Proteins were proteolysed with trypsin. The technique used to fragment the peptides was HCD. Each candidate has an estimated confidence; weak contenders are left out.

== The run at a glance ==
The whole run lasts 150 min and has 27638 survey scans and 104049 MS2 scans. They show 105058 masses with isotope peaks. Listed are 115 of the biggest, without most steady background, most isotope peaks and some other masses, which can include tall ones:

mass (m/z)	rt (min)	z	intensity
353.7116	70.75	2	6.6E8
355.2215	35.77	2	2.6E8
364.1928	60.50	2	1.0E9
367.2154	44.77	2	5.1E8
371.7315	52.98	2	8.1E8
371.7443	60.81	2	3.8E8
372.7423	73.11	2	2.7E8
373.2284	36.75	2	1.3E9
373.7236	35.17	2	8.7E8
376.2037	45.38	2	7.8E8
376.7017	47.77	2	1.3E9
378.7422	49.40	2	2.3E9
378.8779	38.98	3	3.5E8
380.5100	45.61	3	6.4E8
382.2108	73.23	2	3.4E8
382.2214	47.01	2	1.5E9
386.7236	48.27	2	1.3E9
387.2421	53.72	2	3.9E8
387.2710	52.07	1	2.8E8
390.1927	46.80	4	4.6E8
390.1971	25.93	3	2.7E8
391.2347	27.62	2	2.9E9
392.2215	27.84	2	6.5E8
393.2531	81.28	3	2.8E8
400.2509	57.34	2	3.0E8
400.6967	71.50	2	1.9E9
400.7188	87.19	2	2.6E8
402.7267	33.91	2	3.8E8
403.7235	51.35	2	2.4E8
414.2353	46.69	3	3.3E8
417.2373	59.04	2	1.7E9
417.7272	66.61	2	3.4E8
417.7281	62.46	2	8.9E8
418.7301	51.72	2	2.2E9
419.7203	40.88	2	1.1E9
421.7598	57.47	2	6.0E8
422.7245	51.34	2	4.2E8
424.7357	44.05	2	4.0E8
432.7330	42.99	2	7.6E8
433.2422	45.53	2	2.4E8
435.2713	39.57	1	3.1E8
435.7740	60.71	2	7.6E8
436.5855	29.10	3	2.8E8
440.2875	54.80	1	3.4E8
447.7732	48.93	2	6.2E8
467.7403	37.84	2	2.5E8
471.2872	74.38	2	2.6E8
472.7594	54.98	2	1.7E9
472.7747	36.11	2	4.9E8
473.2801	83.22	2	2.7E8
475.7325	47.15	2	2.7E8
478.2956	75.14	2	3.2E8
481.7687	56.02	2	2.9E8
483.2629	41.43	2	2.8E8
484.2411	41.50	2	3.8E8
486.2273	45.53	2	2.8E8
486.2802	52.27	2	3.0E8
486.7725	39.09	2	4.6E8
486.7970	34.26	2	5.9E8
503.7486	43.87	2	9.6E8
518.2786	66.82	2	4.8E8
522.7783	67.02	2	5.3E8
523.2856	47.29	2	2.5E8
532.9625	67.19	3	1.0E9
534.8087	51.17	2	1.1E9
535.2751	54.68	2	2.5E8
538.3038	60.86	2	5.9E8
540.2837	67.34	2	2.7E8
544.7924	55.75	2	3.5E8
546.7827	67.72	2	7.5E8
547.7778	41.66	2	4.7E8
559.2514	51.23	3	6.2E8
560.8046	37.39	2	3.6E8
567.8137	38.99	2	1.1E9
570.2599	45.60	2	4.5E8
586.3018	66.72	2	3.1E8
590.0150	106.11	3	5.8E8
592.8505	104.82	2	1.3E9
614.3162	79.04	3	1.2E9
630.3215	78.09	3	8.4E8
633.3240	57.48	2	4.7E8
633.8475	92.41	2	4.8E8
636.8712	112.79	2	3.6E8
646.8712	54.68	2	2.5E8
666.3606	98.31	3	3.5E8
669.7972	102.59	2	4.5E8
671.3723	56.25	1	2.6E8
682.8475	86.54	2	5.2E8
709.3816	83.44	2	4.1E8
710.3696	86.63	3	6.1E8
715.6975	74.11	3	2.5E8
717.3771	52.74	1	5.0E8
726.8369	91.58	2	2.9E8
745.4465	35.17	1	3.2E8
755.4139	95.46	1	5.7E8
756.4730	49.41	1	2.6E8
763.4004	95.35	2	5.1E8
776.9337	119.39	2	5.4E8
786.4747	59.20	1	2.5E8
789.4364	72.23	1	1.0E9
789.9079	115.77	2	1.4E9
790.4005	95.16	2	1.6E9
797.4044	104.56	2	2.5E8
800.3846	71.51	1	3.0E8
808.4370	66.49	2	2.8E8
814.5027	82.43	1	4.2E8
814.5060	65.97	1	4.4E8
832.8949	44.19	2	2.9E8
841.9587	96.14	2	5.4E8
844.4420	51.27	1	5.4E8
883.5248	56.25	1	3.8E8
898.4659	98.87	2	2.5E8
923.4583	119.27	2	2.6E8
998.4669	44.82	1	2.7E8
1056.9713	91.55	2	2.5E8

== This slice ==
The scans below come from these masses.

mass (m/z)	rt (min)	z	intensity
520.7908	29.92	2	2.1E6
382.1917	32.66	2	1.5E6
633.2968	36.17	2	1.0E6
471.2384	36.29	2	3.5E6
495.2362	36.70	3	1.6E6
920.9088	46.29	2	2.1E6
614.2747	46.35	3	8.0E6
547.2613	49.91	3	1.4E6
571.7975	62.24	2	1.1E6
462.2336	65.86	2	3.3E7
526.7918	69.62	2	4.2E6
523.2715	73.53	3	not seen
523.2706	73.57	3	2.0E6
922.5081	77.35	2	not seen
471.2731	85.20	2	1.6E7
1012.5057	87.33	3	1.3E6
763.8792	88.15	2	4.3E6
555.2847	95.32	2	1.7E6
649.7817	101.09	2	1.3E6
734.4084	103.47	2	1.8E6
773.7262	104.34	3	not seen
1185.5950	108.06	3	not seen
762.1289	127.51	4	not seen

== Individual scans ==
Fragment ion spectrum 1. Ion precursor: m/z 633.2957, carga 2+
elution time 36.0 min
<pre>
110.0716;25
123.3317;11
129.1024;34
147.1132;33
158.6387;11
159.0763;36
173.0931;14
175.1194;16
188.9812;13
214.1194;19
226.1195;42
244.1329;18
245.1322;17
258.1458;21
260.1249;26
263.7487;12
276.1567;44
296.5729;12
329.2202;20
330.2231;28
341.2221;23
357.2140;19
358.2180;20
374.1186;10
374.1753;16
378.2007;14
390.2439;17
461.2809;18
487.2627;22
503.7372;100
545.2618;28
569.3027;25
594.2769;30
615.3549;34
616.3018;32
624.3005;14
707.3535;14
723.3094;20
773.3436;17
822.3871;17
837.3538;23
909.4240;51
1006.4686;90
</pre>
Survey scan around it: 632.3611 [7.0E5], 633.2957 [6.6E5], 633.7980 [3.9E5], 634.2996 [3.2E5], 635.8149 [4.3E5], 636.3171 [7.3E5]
Proposed peptide: TGTPSDLSESGSK [confident, 99%]
Peak annotations:
129.1024,y1-H2O
147.1132,y1
159.0763,b2
260.1249,b3
378.2007,y4
503.7372,y10 2+
545.2618,y11-H2O 2+
594.2769,y6
624.3005,precursor-H2O 2+
707.3535,y7
822.3871,y8
909.4240,y9
1006.4686,y10

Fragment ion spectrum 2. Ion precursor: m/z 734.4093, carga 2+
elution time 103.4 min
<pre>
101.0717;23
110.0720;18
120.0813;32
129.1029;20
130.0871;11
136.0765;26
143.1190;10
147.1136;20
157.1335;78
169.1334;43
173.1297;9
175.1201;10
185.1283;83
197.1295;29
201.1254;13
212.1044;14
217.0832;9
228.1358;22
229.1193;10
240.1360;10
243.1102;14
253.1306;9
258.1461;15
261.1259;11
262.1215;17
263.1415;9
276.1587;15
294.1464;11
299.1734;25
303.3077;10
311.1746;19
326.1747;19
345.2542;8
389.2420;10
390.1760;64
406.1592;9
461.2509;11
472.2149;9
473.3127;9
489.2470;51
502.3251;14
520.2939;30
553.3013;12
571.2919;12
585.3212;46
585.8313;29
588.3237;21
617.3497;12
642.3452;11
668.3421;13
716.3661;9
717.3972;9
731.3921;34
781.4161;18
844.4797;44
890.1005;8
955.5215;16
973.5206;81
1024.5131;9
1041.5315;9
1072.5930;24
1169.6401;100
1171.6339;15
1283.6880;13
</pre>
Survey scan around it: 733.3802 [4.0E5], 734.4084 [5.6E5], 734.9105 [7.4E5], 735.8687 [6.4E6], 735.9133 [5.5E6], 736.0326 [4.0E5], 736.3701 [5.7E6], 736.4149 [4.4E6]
Proposed peptide: ALNPVELNDLIEK [confident, 99%]
Peak annotations:
129.1029,y1-H2O
130.0871,y1-NH3
147.1136,y1
157.1335,a2
169.1334,internal PV-CO
185.1283,b2
197.1295,internal PV
201.1254,internal VE-CO
212.1044,internal NP
228.1358,internal LN
229.1193,internal VE
258.1461,y2-H2O
276.1587,y2
299.1734,b3
311.1746,internal NPV
326.1747,internal PVE
389.2420,y3
502.3251,y4
553.3013,internal PVELN
585.3212,y10 2+
617.3497,y5
642.3452,y11 2+
731.3921,y6
844.4797,y7
955.5215,y8-H2O
973.5206,y8
1072.5930,y9
1169.6401,y10
1283.6880,y11

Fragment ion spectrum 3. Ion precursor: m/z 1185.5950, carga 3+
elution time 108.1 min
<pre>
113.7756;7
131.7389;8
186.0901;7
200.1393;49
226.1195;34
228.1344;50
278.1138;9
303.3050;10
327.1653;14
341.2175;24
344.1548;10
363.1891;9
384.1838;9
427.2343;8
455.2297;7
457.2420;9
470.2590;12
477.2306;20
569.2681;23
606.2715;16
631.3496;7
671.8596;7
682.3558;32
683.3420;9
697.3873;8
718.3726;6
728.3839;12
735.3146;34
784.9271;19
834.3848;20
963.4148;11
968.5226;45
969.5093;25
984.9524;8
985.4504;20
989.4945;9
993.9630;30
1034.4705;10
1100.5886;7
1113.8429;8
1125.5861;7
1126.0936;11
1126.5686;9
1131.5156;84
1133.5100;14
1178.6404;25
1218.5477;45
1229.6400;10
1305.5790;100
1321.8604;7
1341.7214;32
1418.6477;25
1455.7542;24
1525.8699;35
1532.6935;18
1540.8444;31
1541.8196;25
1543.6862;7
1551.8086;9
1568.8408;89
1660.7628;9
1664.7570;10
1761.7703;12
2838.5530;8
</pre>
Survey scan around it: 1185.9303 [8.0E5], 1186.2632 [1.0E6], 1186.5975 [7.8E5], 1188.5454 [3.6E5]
Proposed peptide: NILEQVDRPLYNLPQTGANISSPAEVEENSEK [confident, 99%]
Peak annotations:
200.1393,a2
226.1195,internal PQ
228.1344,b2
278.1138,internal YN
327.1653,internal PQT
341.2175,b3
344.1548,internal TGAN
363.1891,y3
470.2590,b4
477.2306,y4
569.2681,internal PQTGAN
606.2715,y5
697.3873,b6
728.3839,b12 2+
735.3146,y6
784.9271,b13 2+
834.3848,y7
963.4148,y8
968.5226,b8
984.9524,y19-H2O 2+
985.4504,y19-NH3 2+
993.9630,y19 2+
1034.4705,y9
1125.5861,b20 2+
1126.0936,b20 2+ iso1
1131.5156,y10
1178.6404,b10
1218.5477,y11
1305.5790,y12
1341.7214,b11
1418.6477,y13
1455.7542,b12
1532.6935,y14
1540.8444,a13
1551.8086,b13-NH3
1568.8408,b13
1660.7628,y16

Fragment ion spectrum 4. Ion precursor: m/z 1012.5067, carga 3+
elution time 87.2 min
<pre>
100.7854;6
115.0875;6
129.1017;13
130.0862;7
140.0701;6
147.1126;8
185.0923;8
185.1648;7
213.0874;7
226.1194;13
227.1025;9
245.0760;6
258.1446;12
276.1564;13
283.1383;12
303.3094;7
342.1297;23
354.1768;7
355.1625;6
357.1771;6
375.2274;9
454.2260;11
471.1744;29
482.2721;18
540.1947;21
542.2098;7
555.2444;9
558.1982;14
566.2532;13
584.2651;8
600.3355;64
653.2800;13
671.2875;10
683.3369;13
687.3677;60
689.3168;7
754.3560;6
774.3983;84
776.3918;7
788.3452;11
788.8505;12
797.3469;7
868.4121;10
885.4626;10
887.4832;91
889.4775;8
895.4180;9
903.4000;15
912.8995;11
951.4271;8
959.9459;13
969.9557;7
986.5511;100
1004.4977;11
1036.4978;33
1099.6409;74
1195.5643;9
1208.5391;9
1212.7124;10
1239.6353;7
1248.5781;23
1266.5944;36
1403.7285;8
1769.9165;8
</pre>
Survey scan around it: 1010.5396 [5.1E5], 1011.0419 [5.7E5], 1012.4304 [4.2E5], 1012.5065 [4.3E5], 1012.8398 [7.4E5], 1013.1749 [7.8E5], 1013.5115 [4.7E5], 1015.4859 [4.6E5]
Proposed peptide: ETPANAKPQEEAPEDESLIVISSPQVEK [fairly confident, 90%]
Peak annotations:
129.1017,y1-H2O
130.0862,y1-NH3
147.1126,y1
185.0923,internal SP
213.0874,b2-H2O
226.1194,internal PQ
227.1025,internal PE
245.0760,internal ED
258.1446,y2-H2O
276.1564,y2
283.1383,internal PAN
342.1297,internal PED
354.1768,internal PANA
355.1625,internal PQE
357.1771,internal QVE
375.2274,y3
454.2260,internal PQVE
471.1744,internal PEDE
482.2721,internal PANAK
555.2444,internal PQEEA
566.2532,b6-H2O
584.2651,b6
600.3355,y5
671.2875,internal PEDESL
687.3677,y6
774.3983,y7
885.4626,y16 2+
887.4832,y8
903.4000,b17-H2O 2+
959.9459,b18-H2O 2+
986.5511,y9
1099.6409,y10
1195.5643,b11
1212.7124,y11
1248.5781,b12-H2O
1266.5944,b12
1769.9165,y16

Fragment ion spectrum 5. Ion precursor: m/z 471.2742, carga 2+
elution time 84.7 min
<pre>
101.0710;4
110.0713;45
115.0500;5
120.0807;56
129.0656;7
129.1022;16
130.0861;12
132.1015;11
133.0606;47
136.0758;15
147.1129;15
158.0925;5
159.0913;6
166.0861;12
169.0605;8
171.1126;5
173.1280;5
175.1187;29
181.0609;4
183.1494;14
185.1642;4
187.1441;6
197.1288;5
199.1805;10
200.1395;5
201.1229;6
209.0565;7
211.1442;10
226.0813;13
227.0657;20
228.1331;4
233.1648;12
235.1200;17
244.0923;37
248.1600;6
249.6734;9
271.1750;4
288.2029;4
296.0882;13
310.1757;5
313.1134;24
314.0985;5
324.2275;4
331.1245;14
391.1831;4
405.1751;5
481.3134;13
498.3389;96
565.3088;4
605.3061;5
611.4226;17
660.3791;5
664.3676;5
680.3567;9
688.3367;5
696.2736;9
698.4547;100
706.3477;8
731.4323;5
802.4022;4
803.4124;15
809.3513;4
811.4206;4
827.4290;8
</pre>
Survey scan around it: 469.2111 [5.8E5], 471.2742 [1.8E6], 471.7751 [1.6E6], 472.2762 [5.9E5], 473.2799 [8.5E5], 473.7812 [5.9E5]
Proposed peptide: DQSLPLLR [confident, 99%]
Peak annotations:
101.0710,Q immonium
158.0925,y1-NH3
173.1280,internal SL-CO
175.1187,y1
183.1494,internal LP-CO
201.1229,internal SL
211.1442,internal LP
226.0813,b2-H2O
227.0657,b2-NH3
244.0923,b2
249.6734,y4 2+
271.1750,y2-NH3
288.2029,y2
313.1134,b3-H2O
314.0985,b3-NH3
324.2275,internal LPL
331.1245,b3
481.3134,y4-NH3
498.3389,y4
611.4226,y5
698.4547,y6

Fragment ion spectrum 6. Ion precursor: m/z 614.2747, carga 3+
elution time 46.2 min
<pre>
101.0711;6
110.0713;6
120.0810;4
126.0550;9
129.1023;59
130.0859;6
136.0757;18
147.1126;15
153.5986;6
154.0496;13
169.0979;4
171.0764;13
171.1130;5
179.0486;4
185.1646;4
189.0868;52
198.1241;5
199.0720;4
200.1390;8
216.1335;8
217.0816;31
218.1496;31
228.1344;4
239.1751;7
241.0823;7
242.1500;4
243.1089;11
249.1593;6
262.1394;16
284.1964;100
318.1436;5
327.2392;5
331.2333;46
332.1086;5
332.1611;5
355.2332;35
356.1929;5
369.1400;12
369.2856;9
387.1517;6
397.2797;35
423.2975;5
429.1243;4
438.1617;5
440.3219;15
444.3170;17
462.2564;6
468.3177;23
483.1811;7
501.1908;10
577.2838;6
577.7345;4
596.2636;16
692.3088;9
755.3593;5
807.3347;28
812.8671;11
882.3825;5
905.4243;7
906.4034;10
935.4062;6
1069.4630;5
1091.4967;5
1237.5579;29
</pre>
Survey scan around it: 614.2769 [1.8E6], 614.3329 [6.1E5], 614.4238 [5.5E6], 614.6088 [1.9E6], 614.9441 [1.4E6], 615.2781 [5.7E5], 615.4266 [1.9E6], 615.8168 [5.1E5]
Proposed peptide: SEDGSKPAYVDDDTVDK [confident, 99%]
Peak annotations:
129.1023,y1-H2O
130.0859,y1-NH3
136.0757,Y immonium
147.1126,y1
189.0868,a2
199.0720,b2-H2O
217.0816,b2
262.1394,y2
332.1086,b3
332.1611,internal PAY
462.2564,y4
577.2838,y5
692.3088,y6
755.3593,y14 2+
807.3347,y7
812.8671,y15 2+
906.4034,y8
935.4062,b9
1069.4630,y9
1237.5579,y11

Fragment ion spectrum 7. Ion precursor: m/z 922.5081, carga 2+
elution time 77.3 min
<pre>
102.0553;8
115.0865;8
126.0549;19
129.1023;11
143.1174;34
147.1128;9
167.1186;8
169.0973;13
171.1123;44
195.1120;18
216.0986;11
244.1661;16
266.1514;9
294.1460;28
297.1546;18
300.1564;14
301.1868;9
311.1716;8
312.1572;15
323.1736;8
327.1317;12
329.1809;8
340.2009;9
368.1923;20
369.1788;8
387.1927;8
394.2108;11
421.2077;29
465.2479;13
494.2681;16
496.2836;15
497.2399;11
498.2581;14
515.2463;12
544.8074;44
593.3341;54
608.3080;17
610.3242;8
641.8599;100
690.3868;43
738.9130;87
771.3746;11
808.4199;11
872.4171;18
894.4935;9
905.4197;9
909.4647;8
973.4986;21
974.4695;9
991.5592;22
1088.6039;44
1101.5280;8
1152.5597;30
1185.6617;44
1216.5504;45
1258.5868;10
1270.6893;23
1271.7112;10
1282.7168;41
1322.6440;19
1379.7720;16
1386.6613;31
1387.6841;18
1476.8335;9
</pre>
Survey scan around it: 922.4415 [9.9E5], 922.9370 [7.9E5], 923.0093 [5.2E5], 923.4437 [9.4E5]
Proposed peptide: AGAPAPPPPPPPPALGGSAPK [confident, 99%]
Peak annotations:
129.1023,y1-H2O
143.1174,internal LG-CO
147.1128,y1
167.1186,internal PP-CO
169.0973,internal AP
171.1123,internal LG
195.1120,internal PP
216.0986,internal GSA
244.1661,y2
266.1514,internal PAP
297.1546,b4
368.1923,b5
465.2479,b6
496.2836,y11 2+
498.2581,y6-H2O
544.8074,y12 2+
593.3341,y13 2+
641.8599,y14 2+
690.3868,y15 2+
738.9130,y16 2+
894.4935,y10
991.5592,y11
1088.6039,y12
1185.6617,y13
1282.7168,y14
1379.7720,y15
1476.8335,y16

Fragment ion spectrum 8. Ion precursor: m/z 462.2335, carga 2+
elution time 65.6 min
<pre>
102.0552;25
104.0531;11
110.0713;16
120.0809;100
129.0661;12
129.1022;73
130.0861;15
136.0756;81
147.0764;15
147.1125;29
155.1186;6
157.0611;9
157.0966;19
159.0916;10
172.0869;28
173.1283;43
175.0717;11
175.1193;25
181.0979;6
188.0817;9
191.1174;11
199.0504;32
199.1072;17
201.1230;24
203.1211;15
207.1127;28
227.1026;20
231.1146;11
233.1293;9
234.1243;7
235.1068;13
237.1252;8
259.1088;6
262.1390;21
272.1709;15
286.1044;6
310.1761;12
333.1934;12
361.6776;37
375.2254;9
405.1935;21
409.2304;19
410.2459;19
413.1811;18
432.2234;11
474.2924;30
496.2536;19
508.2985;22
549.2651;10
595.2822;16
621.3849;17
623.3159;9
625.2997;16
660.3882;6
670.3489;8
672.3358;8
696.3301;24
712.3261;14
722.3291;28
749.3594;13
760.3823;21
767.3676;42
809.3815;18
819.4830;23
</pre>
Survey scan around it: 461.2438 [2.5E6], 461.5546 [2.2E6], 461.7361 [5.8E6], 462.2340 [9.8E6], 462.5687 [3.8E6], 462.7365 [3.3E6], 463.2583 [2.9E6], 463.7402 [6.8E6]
Proposed peptide: YAEKQER [tentative, 45%]
Peak annotations:
102.0552,E immonium
136.0756,Y immonium
175.1193,y1
207.1127,a2
235.1068,b2
432.2234,y3
672.3358,y5-NH3
749.3594,b6
760.3823,y6

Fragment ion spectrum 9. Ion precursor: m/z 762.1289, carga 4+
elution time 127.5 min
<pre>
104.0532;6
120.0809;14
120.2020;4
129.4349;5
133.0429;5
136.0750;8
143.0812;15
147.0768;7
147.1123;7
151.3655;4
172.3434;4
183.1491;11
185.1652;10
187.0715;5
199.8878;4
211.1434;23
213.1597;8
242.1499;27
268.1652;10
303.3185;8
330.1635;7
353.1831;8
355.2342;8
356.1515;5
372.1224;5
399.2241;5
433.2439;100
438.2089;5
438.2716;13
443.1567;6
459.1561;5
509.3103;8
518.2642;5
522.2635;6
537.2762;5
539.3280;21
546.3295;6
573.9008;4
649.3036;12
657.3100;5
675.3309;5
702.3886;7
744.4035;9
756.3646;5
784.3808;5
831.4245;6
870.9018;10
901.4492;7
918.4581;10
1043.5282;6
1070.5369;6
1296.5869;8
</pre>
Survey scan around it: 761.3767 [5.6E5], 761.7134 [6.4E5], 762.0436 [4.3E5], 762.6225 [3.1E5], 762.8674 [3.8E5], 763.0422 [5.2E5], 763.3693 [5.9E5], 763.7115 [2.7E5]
Proposed peptide: no confident match

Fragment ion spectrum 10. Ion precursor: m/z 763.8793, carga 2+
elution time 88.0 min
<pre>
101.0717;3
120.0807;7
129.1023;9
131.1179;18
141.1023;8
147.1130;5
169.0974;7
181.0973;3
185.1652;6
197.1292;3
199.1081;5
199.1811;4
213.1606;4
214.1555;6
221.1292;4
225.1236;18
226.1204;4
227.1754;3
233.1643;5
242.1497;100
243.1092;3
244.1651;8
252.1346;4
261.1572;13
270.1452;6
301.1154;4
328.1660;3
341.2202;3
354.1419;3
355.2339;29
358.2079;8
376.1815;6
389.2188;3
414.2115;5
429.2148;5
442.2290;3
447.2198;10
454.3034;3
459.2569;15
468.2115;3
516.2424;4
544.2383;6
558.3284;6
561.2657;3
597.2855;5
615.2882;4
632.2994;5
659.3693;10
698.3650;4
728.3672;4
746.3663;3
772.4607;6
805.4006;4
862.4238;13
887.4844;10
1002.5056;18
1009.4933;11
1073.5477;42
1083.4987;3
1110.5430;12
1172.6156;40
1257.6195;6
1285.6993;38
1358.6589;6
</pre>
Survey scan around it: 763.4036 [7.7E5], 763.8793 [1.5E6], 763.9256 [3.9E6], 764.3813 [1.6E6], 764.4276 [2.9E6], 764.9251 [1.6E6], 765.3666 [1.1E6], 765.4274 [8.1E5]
Proposed peptide: APTFTFGSSALADNK [confident, 99%]
Peak annotations:
120.0807,F immonium
129.1023,y1-H2O
141.1023,a2
147.1130,y1
169.0974,b2
242.1497,a3
252.1346,b3-H2O
261.1572,y2
270.1452,b3
301.1154,internal ADN
376.1815,y3
429.2148,y4-H2O
447.2198,y4
728.3672,y14 2+
805.4006,y8
862.4238,y9
1009.4933,y10
1110.5430,y11
1257.6195,y12
1358.6589,y13

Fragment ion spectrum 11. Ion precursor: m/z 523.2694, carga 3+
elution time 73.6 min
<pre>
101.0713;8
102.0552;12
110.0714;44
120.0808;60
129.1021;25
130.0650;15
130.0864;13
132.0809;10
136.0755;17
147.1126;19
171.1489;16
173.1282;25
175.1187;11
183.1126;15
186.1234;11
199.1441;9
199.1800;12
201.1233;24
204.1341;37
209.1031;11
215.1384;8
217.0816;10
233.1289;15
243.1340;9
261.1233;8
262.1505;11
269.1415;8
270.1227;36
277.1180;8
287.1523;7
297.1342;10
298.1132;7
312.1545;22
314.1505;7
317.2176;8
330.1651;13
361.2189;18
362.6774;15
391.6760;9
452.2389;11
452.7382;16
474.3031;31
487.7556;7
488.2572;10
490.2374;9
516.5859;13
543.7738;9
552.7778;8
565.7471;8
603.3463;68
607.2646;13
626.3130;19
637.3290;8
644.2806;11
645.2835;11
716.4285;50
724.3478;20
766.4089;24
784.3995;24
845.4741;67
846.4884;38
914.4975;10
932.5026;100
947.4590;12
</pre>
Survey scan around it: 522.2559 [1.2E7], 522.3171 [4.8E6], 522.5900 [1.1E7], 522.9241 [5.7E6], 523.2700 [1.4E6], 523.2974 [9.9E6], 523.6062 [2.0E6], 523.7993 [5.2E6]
Proposed peptide: LLNQFLDPHSNNR [tentative, 45%]
Peak annotations:
101.0713,Q immonium
110.0714,H immonium
120.0808,F immonium
175.1187,y1
199.1800,a2
314.1505,y5 2+
362.6774,y6 2+
490.2374,y4
724.3478,y6
784.3995,precursor 2+

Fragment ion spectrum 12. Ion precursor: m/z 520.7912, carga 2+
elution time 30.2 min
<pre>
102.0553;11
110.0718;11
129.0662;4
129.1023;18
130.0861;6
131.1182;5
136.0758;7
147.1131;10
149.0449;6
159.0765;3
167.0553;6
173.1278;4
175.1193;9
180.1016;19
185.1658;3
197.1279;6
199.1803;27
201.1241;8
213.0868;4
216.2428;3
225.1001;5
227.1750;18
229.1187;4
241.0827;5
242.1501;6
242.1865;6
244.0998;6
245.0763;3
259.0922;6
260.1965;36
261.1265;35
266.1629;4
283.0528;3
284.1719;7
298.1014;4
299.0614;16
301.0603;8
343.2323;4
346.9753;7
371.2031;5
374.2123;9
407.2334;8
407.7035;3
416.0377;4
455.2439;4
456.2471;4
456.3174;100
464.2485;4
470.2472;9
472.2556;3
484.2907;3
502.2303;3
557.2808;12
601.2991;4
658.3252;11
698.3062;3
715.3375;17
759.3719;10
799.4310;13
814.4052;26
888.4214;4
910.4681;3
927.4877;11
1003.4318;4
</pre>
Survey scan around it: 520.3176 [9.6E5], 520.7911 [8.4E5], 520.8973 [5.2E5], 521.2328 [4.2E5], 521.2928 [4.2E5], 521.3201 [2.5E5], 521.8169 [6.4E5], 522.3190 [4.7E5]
Proposed peptide: ILVNESTHK [confident, 98%]
Peak annotations:
102.0553,E immonium
110.0718,H immonium
129.1023,y1-H2O
130.0861,y1-NH3
147.1131,y1
199.1803,a2
227.1750,b2
266.1629,y2-H2O
284.1719,y2
407.7035,y7 2+
455.2439,y8-H2O 2+
456.2471,internal LVNE
464.2485,y8 2+
472.2556,y4
601.2991,y5
698.3062,y6-NH3
715.3375,y6
814.4052,y7
910.4681,y8-NH3
927.4877,y8

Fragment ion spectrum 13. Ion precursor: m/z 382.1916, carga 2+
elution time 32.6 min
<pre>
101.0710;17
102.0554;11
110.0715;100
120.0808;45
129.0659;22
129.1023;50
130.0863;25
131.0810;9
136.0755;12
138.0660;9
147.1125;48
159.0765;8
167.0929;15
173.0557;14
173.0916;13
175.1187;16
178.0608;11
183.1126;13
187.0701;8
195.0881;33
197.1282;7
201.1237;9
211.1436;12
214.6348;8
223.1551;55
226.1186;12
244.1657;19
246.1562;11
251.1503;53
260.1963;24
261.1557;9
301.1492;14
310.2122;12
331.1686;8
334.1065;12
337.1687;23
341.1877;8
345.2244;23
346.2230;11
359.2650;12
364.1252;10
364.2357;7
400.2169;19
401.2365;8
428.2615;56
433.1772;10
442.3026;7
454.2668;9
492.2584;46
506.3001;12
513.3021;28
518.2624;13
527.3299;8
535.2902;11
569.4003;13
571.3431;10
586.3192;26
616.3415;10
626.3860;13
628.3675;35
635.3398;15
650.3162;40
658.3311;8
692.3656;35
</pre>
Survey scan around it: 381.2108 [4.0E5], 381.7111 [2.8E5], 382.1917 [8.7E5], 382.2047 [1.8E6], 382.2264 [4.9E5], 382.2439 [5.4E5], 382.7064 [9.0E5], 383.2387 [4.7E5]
Proposed peptide: DGVM[+15.9949]VAR [fairly confident, 85%]
Peak annotations:
173.0557,b2
175.1187,y1
246.1562,y2
345.2244,y3
428.2615,y4-CH4SO
492.2584,y4
527.3299,y5-CH4SO

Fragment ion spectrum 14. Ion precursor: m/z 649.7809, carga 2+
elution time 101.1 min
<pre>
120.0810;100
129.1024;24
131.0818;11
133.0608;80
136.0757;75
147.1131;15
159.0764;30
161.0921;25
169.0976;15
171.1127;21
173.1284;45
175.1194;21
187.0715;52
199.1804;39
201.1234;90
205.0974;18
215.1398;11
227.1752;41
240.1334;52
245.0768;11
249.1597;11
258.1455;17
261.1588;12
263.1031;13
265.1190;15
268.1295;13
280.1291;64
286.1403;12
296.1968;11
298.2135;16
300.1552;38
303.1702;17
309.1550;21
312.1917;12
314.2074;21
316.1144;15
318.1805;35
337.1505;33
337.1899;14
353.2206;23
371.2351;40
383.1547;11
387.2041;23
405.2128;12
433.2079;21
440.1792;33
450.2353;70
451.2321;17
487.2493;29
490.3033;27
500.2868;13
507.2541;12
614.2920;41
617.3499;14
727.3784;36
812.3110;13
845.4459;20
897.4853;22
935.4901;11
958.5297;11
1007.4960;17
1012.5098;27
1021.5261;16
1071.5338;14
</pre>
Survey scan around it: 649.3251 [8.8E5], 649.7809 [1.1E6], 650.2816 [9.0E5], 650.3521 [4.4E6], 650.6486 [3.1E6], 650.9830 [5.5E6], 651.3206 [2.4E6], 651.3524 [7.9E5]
Proposed peptide: ADEFDSFPAASAA [tentative, 50%]
Peak annotations:
120.0810,F immonium
159.0764,a2
161.0921,y2
187.0715,b2
316.1144,b3
487.2493,y6
812.3110,b7

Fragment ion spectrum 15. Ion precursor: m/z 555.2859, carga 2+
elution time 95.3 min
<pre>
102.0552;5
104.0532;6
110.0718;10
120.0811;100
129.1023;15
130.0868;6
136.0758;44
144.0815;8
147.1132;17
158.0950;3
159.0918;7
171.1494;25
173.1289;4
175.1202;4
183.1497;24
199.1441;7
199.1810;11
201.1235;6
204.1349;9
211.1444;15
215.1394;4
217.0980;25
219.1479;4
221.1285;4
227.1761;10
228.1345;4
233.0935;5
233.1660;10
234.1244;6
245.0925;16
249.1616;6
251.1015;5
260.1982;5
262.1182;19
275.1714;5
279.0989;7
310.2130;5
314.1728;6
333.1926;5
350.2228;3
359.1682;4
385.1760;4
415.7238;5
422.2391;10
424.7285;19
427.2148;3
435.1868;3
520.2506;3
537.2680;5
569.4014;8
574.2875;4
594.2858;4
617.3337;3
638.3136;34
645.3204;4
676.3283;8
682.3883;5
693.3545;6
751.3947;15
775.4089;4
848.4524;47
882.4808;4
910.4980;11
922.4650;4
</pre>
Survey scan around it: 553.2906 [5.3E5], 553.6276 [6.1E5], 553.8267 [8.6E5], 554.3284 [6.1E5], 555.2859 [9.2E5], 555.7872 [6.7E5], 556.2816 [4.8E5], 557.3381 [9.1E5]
Proposed peptide: FNPLTDFAGK [confident, 99%]
Peak annotations:
120.0811,F immonium
129.1023,y1-H2O
130.0868,y1-NH3
147.1132,y1
183.1497,internal PL-CO
204.1349,y2
211.1444,internal PL
215.1394,internal LT
234.1244,a2
245.0925,b2-NH3
262.1182,b2
275.1714,y3
359.1682,b3
415.7238,y8-H2O 2+
422.2391,y4
424.7285,y8 2+
427.2148,internal PLTD
435.1868,internal TDFA
537.2680,y5
574.2875,internal PLTDF
638.3136,y6
645.3204,internal PLTDFA
751.3947,y7
848.4524,y8

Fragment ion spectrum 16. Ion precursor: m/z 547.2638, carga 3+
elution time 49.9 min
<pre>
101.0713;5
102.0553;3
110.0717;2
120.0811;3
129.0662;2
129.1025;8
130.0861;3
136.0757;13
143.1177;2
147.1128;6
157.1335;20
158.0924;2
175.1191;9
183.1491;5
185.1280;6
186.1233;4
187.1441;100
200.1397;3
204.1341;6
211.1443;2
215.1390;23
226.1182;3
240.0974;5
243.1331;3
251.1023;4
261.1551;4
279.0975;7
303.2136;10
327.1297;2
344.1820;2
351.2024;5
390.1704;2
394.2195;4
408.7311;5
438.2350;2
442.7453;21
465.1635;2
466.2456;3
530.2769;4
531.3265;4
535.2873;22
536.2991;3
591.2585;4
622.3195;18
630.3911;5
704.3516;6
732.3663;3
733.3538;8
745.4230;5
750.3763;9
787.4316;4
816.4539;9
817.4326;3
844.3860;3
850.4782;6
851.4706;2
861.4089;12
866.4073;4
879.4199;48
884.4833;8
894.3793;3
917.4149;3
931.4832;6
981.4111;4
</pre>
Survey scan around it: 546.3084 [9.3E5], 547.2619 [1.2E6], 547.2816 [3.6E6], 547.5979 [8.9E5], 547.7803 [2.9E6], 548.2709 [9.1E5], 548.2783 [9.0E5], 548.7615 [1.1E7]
Proposed peptide: AIENDSC[+57.0215]PHELINK [leaning, 65%]
Peak annotations:
102.0553,E immonium
110.0717,H immonium
129.1025,y1-H2O
130.0861,y1-NH3
147.1128,y1
157.1335,a2
185.1280,b2
261.1551,y2
850.4782,y7

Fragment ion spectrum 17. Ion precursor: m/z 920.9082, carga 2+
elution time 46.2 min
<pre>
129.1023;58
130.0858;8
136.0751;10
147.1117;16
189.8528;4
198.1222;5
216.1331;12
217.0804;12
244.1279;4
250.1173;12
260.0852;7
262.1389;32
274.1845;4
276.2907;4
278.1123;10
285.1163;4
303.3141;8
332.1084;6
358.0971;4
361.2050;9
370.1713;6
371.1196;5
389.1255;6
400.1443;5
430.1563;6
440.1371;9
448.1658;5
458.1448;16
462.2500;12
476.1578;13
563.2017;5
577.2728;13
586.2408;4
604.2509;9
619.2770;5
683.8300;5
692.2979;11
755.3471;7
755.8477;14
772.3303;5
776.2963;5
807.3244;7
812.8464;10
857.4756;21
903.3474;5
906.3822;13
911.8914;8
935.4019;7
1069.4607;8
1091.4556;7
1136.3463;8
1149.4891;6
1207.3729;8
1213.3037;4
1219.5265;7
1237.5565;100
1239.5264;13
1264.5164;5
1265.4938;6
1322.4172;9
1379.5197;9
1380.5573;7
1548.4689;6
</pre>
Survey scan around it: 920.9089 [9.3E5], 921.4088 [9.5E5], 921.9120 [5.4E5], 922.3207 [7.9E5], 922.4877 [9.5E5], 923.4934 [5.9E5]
The same neutral mass as scan 6, at another charge and at about the same time. Recurring here: scan 6's y2, y4, y5, y6, y7, y9, y11 and y14 2+.
Proposed peptide: SEDGSKPAYVDDDTVDK [confident, 99%]
Peak annotations:
129.1023,y1-H2O
130.0858,y1-NH3
136.0751,Y immonium
147.1117,y1
198.1222,internal SK-H2O
216.1331,internal SK
217.0804,b2
244.1279,y2-H2O
260.0852,internal DGS
262.1389,y2
332.1084,b3
361.2050,y3
371.1196,b4-H2O
389.1255,b4
448.1658,a5
458.1448,b5-H2O
462.2500,y4
476.1578,b5
577.2728,y5
586.2408,b6-H2O
604.2509,b6
619.2770,y11 2+
692.2979,y6
755.3471,y14 2+
772.3303,b8
807.3244,y7
906.3822,y8
911.8914,precursor-H2O 2+
935.4019,b9
1069.4607,y9
1149.4891,b11
1219.5265,y11-H2O
1237.5565,y11
1264.5164,b12

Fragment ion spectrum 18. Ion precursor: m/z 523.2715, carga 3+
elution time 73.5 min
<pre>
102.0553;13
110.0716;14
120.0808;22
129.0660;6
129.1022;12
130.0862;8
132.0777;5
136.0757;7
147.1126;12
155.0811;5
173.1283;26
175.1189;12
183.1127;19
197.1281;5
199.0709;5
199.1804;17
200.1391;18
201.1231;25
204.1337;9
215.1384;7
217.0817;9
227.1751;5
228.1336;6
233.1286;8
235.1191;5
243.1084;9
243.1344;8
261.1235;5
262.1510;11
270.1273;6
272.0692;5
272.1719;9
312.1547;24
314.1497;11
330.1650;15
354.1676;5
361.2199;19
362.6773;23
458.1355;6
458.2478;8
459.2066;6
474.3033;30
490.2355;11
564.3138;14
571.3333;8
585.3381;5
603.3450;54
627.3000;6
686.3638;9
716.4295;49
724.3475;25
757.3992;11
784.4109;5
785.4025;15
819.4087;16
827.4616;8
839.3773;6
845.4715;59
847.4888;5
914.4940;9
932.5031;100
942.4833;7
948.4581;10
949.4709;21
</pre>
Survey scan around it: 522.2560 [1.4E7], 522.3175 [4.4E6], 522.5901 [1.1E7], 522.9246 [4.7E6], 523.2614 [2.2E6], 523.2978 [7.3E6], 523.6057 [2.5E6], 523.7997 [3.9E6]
Proposed peptide: LLNQFLDPHSNNR [fairly confident, 85%]
Peak annotations:
110.0716,H immonium
120.0808,F immonium
175.1189,y1
199.1804,a2
227.1751,b2
314.1497,y5 2+
354.1676,y6-NH3 2+
362.6773,y6 2+
490.2355,y4
627.3000,y5
724.3475,y6
839.3773,y7

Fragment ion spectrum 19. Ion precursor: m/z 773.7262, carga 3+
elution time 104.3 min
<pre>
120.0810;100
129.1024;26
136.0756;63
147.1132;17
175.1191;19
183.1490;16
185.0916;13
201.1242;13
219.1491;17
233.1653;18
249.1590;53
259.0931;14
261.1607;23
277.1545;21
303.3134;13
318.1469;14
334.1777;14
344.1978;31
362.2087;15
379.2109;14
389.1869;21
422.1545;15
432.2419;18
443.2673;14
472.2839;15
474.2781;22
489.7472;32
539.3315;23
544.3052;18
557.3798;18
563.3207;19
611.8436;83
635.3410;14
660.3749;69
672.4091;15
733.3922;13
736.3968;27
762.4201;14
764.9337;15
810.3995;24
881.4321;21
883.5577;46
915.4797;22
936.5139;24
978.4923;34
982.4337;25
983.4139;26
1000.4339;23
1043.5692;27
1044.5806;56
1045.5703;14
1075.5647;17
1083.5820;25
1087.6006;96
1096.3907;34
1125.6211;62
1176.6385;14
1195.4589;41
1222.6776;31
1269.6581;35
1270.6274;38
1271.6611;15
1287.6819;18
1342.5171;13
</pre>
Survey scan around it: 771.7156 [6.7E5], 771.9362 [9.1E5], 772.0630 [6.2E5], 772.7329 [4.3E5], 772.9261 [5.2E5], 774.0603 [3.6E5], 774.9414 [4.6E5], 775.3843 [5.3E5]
Proposed peptide: QHLYDDIDPPPLNEDGLIVR [fairly confident, 90%]
Peak annotations:
136.0756,Y immonium
175.1191,y1
379.2109,b3
557.3798,y5
563.3207,y10 2+
611.8436,y11 2+
660.3749,y12 2+
672.4091,y6
915.4797,y8
982.4337,b8-H2O
983.4139,b8-NH3
1000.4339,b8
1125.6211,y10
1222.6776,y11

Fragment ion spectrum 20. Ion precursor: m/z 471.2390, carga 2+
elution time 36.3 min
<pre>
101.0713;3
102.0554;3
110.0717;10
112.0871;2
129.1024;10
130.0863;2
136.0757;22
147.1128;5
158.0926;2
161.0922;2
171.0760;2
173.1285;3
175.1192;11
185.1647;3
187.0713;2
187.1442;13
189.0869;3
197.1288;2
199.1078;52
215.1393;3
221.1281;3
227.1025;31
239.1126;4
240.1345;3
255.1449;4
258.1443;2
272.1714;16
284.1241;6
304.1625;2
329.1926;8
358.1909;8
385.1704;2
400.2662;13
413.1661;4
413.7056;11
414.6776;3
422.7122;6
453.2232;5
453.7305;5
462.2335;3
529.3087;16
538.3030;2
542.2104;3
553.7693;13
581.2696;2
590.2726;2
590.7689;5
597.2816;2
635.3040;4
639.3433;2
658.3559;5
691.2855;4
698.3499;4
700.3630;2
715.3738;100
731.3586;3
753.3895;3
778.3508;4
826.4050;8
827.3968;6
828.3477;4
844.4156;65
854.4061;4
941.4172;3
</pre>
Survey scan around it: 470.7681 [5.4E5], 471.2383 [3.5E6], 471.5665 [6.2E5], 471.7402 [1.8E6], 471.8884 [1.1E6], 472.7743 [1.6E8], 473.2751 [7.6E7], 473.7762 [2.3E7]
Proposed peptide: PEGEEKPR [confident, 99%]
Peak annotations:
102.0554,E immonium
112.0871,R-NH3 immonium
158.0926,y1-NH3
175.1192,y1
187.0713,internal EG
199.1078,a2
227.1025,b2
240.1345,internal EK-H2O
255.1449,y2-NH3
258.1443,internal EK
272.1714,y2
284.1241,b3
358.1909,y6 2+
385.1704,a4
400.2662,y3
413.1661,b4
413.7056,y7-H2O 2+
422.7122,y7 2+
462.2335,precursor-H2O 2+
529.3087,y4
542.2104,b5
658.3559,y5
698.3499,y6-NH3
715.3738,y6
826.4050,y7-H2O
827.3968,y7-NH3
844.4156,y7

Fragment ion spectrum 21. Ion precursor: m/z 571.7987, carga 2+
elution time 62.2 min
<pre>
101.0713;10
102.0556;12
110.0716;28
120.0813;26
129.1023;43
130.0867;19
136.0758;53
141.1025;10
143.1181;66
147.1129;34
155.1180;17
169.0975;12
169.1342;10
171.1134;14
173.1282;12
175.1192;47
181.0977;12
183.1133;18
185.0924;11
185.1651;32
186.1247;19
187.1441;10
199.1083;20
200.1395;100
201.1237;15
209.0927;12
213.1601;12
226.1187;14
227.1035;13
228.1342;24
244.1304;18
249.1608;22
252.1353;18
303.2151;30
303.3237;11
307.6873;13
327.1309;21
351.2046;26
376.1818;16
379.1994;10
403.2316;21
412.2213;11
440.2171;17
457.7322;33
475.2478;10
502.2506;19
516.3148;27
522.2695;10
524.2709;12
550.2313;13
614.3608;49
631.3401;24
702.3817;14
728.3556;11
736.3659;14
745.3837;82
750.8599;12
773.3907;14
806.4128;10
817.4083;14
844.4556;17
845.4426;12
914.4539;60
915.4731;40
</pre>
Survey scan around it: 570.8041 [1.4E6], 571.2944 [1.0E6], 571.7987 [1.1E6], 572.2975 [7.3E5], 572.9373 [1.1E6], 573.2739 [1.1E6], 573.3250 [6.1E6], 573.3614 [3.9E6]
Proposed peptide: EPAVNDIVER at M+1 [confident, 99%]
Peak annotations:
102.0556,a1
175.1192,y1
199.1083,a2
209.0927,b2-H2O
227.1035,b2
379.1994,b4-H2O
403.2316,y3
516.3148,y4
631.3401,y5
728.3556,y6-NH3
745.3837,y6
844.4556,y7

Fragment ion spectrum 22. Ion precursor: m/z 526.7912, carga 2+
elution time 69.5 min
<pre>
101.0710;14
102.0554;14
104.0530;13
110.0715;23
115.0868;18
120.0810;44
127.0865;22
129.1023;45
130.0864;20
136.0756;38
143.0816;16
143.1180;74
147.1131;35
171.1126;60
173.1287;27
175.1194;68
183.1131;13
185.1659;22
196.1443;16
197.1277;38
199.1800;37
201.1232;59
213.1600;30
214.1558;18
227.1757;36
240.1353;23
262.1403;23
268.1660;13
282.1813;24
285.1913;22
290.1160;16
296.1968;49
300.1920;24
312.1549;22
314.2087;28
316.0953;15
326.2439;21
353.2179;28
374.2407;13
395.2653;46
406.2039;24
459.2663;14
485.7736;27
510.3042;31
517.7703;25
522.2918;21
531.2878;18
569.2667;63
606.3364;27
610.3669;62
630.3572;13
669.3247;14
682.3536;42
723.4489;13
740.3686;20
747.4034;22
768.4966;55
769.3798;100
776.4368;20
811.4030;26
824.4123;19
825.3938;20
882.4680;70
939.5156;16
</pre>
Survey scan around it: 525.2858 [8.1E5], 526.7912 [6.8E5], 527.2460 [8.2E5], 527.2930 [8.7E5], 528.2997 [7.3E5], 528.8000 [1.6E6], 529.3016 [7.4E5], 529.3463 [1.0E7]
Proposed peptide: AVLSLYSSGR [confident, 99%]
Peak annotations:
136.0756,Y immonium
143.1180,a2
171.1126,b2
175.1194,y1
282.1813,internal VLS-H2O
296.1968,internal LSL-H2O
300.1920,internal VLS
314.2087,internal LSL
353.2179,b4-H2O
406.2039,y4
569.2667,y5
682.3536,y6
769.3798,y7
882.4680,y8

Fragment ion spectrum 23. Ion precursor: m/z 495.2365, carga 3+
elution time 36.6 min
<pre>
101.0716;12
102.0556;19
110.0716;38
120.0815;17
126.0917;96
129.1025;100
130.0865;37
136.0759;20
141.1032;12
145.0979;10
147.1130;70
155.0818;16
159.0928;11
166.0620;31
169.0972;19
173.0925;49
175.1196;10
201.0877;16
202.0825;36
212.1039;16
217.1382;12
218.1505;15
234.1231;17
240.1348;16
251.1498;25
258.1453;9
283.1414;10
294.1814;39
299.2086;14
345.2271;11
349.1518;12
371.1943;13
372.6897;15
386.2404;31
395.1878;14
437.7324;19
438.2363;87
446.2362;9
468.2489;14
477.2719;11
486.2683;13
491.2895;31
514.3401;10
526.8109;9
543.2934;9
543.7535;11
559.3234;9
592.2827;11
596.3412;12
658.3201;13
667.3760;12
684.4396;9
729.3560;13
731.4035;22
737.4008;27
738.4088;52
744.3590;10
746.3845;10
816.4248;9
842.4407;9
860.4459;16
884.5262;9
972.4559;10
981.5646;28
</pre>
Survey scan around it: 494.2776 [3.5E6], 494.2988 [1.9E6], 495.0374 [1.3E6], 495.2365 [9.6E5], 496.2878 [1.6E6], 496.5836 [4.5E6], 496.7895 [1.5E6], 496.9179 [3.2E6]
Proposed peptide: QTAPNWQDHSTAK [confident, 99%]
Peak annotations:
101.0716,a1
110.0716,H immonium
129.1025,y1-H2O
130.0865,y1-NH3
147.1130,y1
159.0928,W immonium
212.1039,b2-H2O
218.1505,y2
283.1414,b3-H2O
395.1878,y10 3+
543.2934,y5
543.7535,y9 2+
592.2827,y10 2+
658.3201,y6
972.4559,y8

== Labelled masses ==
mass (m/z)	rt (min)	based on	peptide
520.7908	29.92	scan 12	ILVNESTHK
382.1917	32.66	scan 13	DGVM[+15.9949]VAR
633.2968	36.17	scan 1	TGTPSDLSESGSK
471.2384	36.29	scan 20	PEGEEKPR
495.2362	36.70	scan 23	QTAPNWQDHSTAK
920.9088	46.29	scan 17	SEDGSKPAYVDDDTVDK
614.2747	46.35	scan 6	SEDGSKPAYVDDDTVDK
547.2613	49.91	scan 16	AIENDSC[+57.0215]PHELINK (uncertain)
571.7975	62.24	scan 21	EPAVNDIVER at M+1
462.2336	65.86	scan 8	YAEKQER (only a guess)
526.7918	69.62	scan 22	AVLSLYSSGR
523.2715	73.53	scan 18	LLNQFLDPHSNNR
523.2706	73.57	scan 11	LLNQFLDPHSNNR (only a guess)
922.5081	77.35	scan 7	AGAPAPPPPPPPPALGGSAPK
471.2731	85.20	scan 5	DQSLPLLR
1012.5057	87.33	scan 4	ETPANAKPQEEAPEDESLIVISSPQVEK
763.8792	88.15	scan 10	APTFTFGSSALADNK
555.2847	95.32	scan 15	FNPLTDFAGK
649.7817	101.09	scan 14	ADEFDSFPAASAA (uncertain)
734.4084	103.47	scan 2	ALNPVELNDLIEK
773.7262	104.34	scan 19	QHLYDDIDPPPLNEDGLIVR
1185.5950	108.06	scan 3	NILEQVDRPLYNLPQTGANISSPAEVEENSEK
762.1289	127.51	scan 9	unknown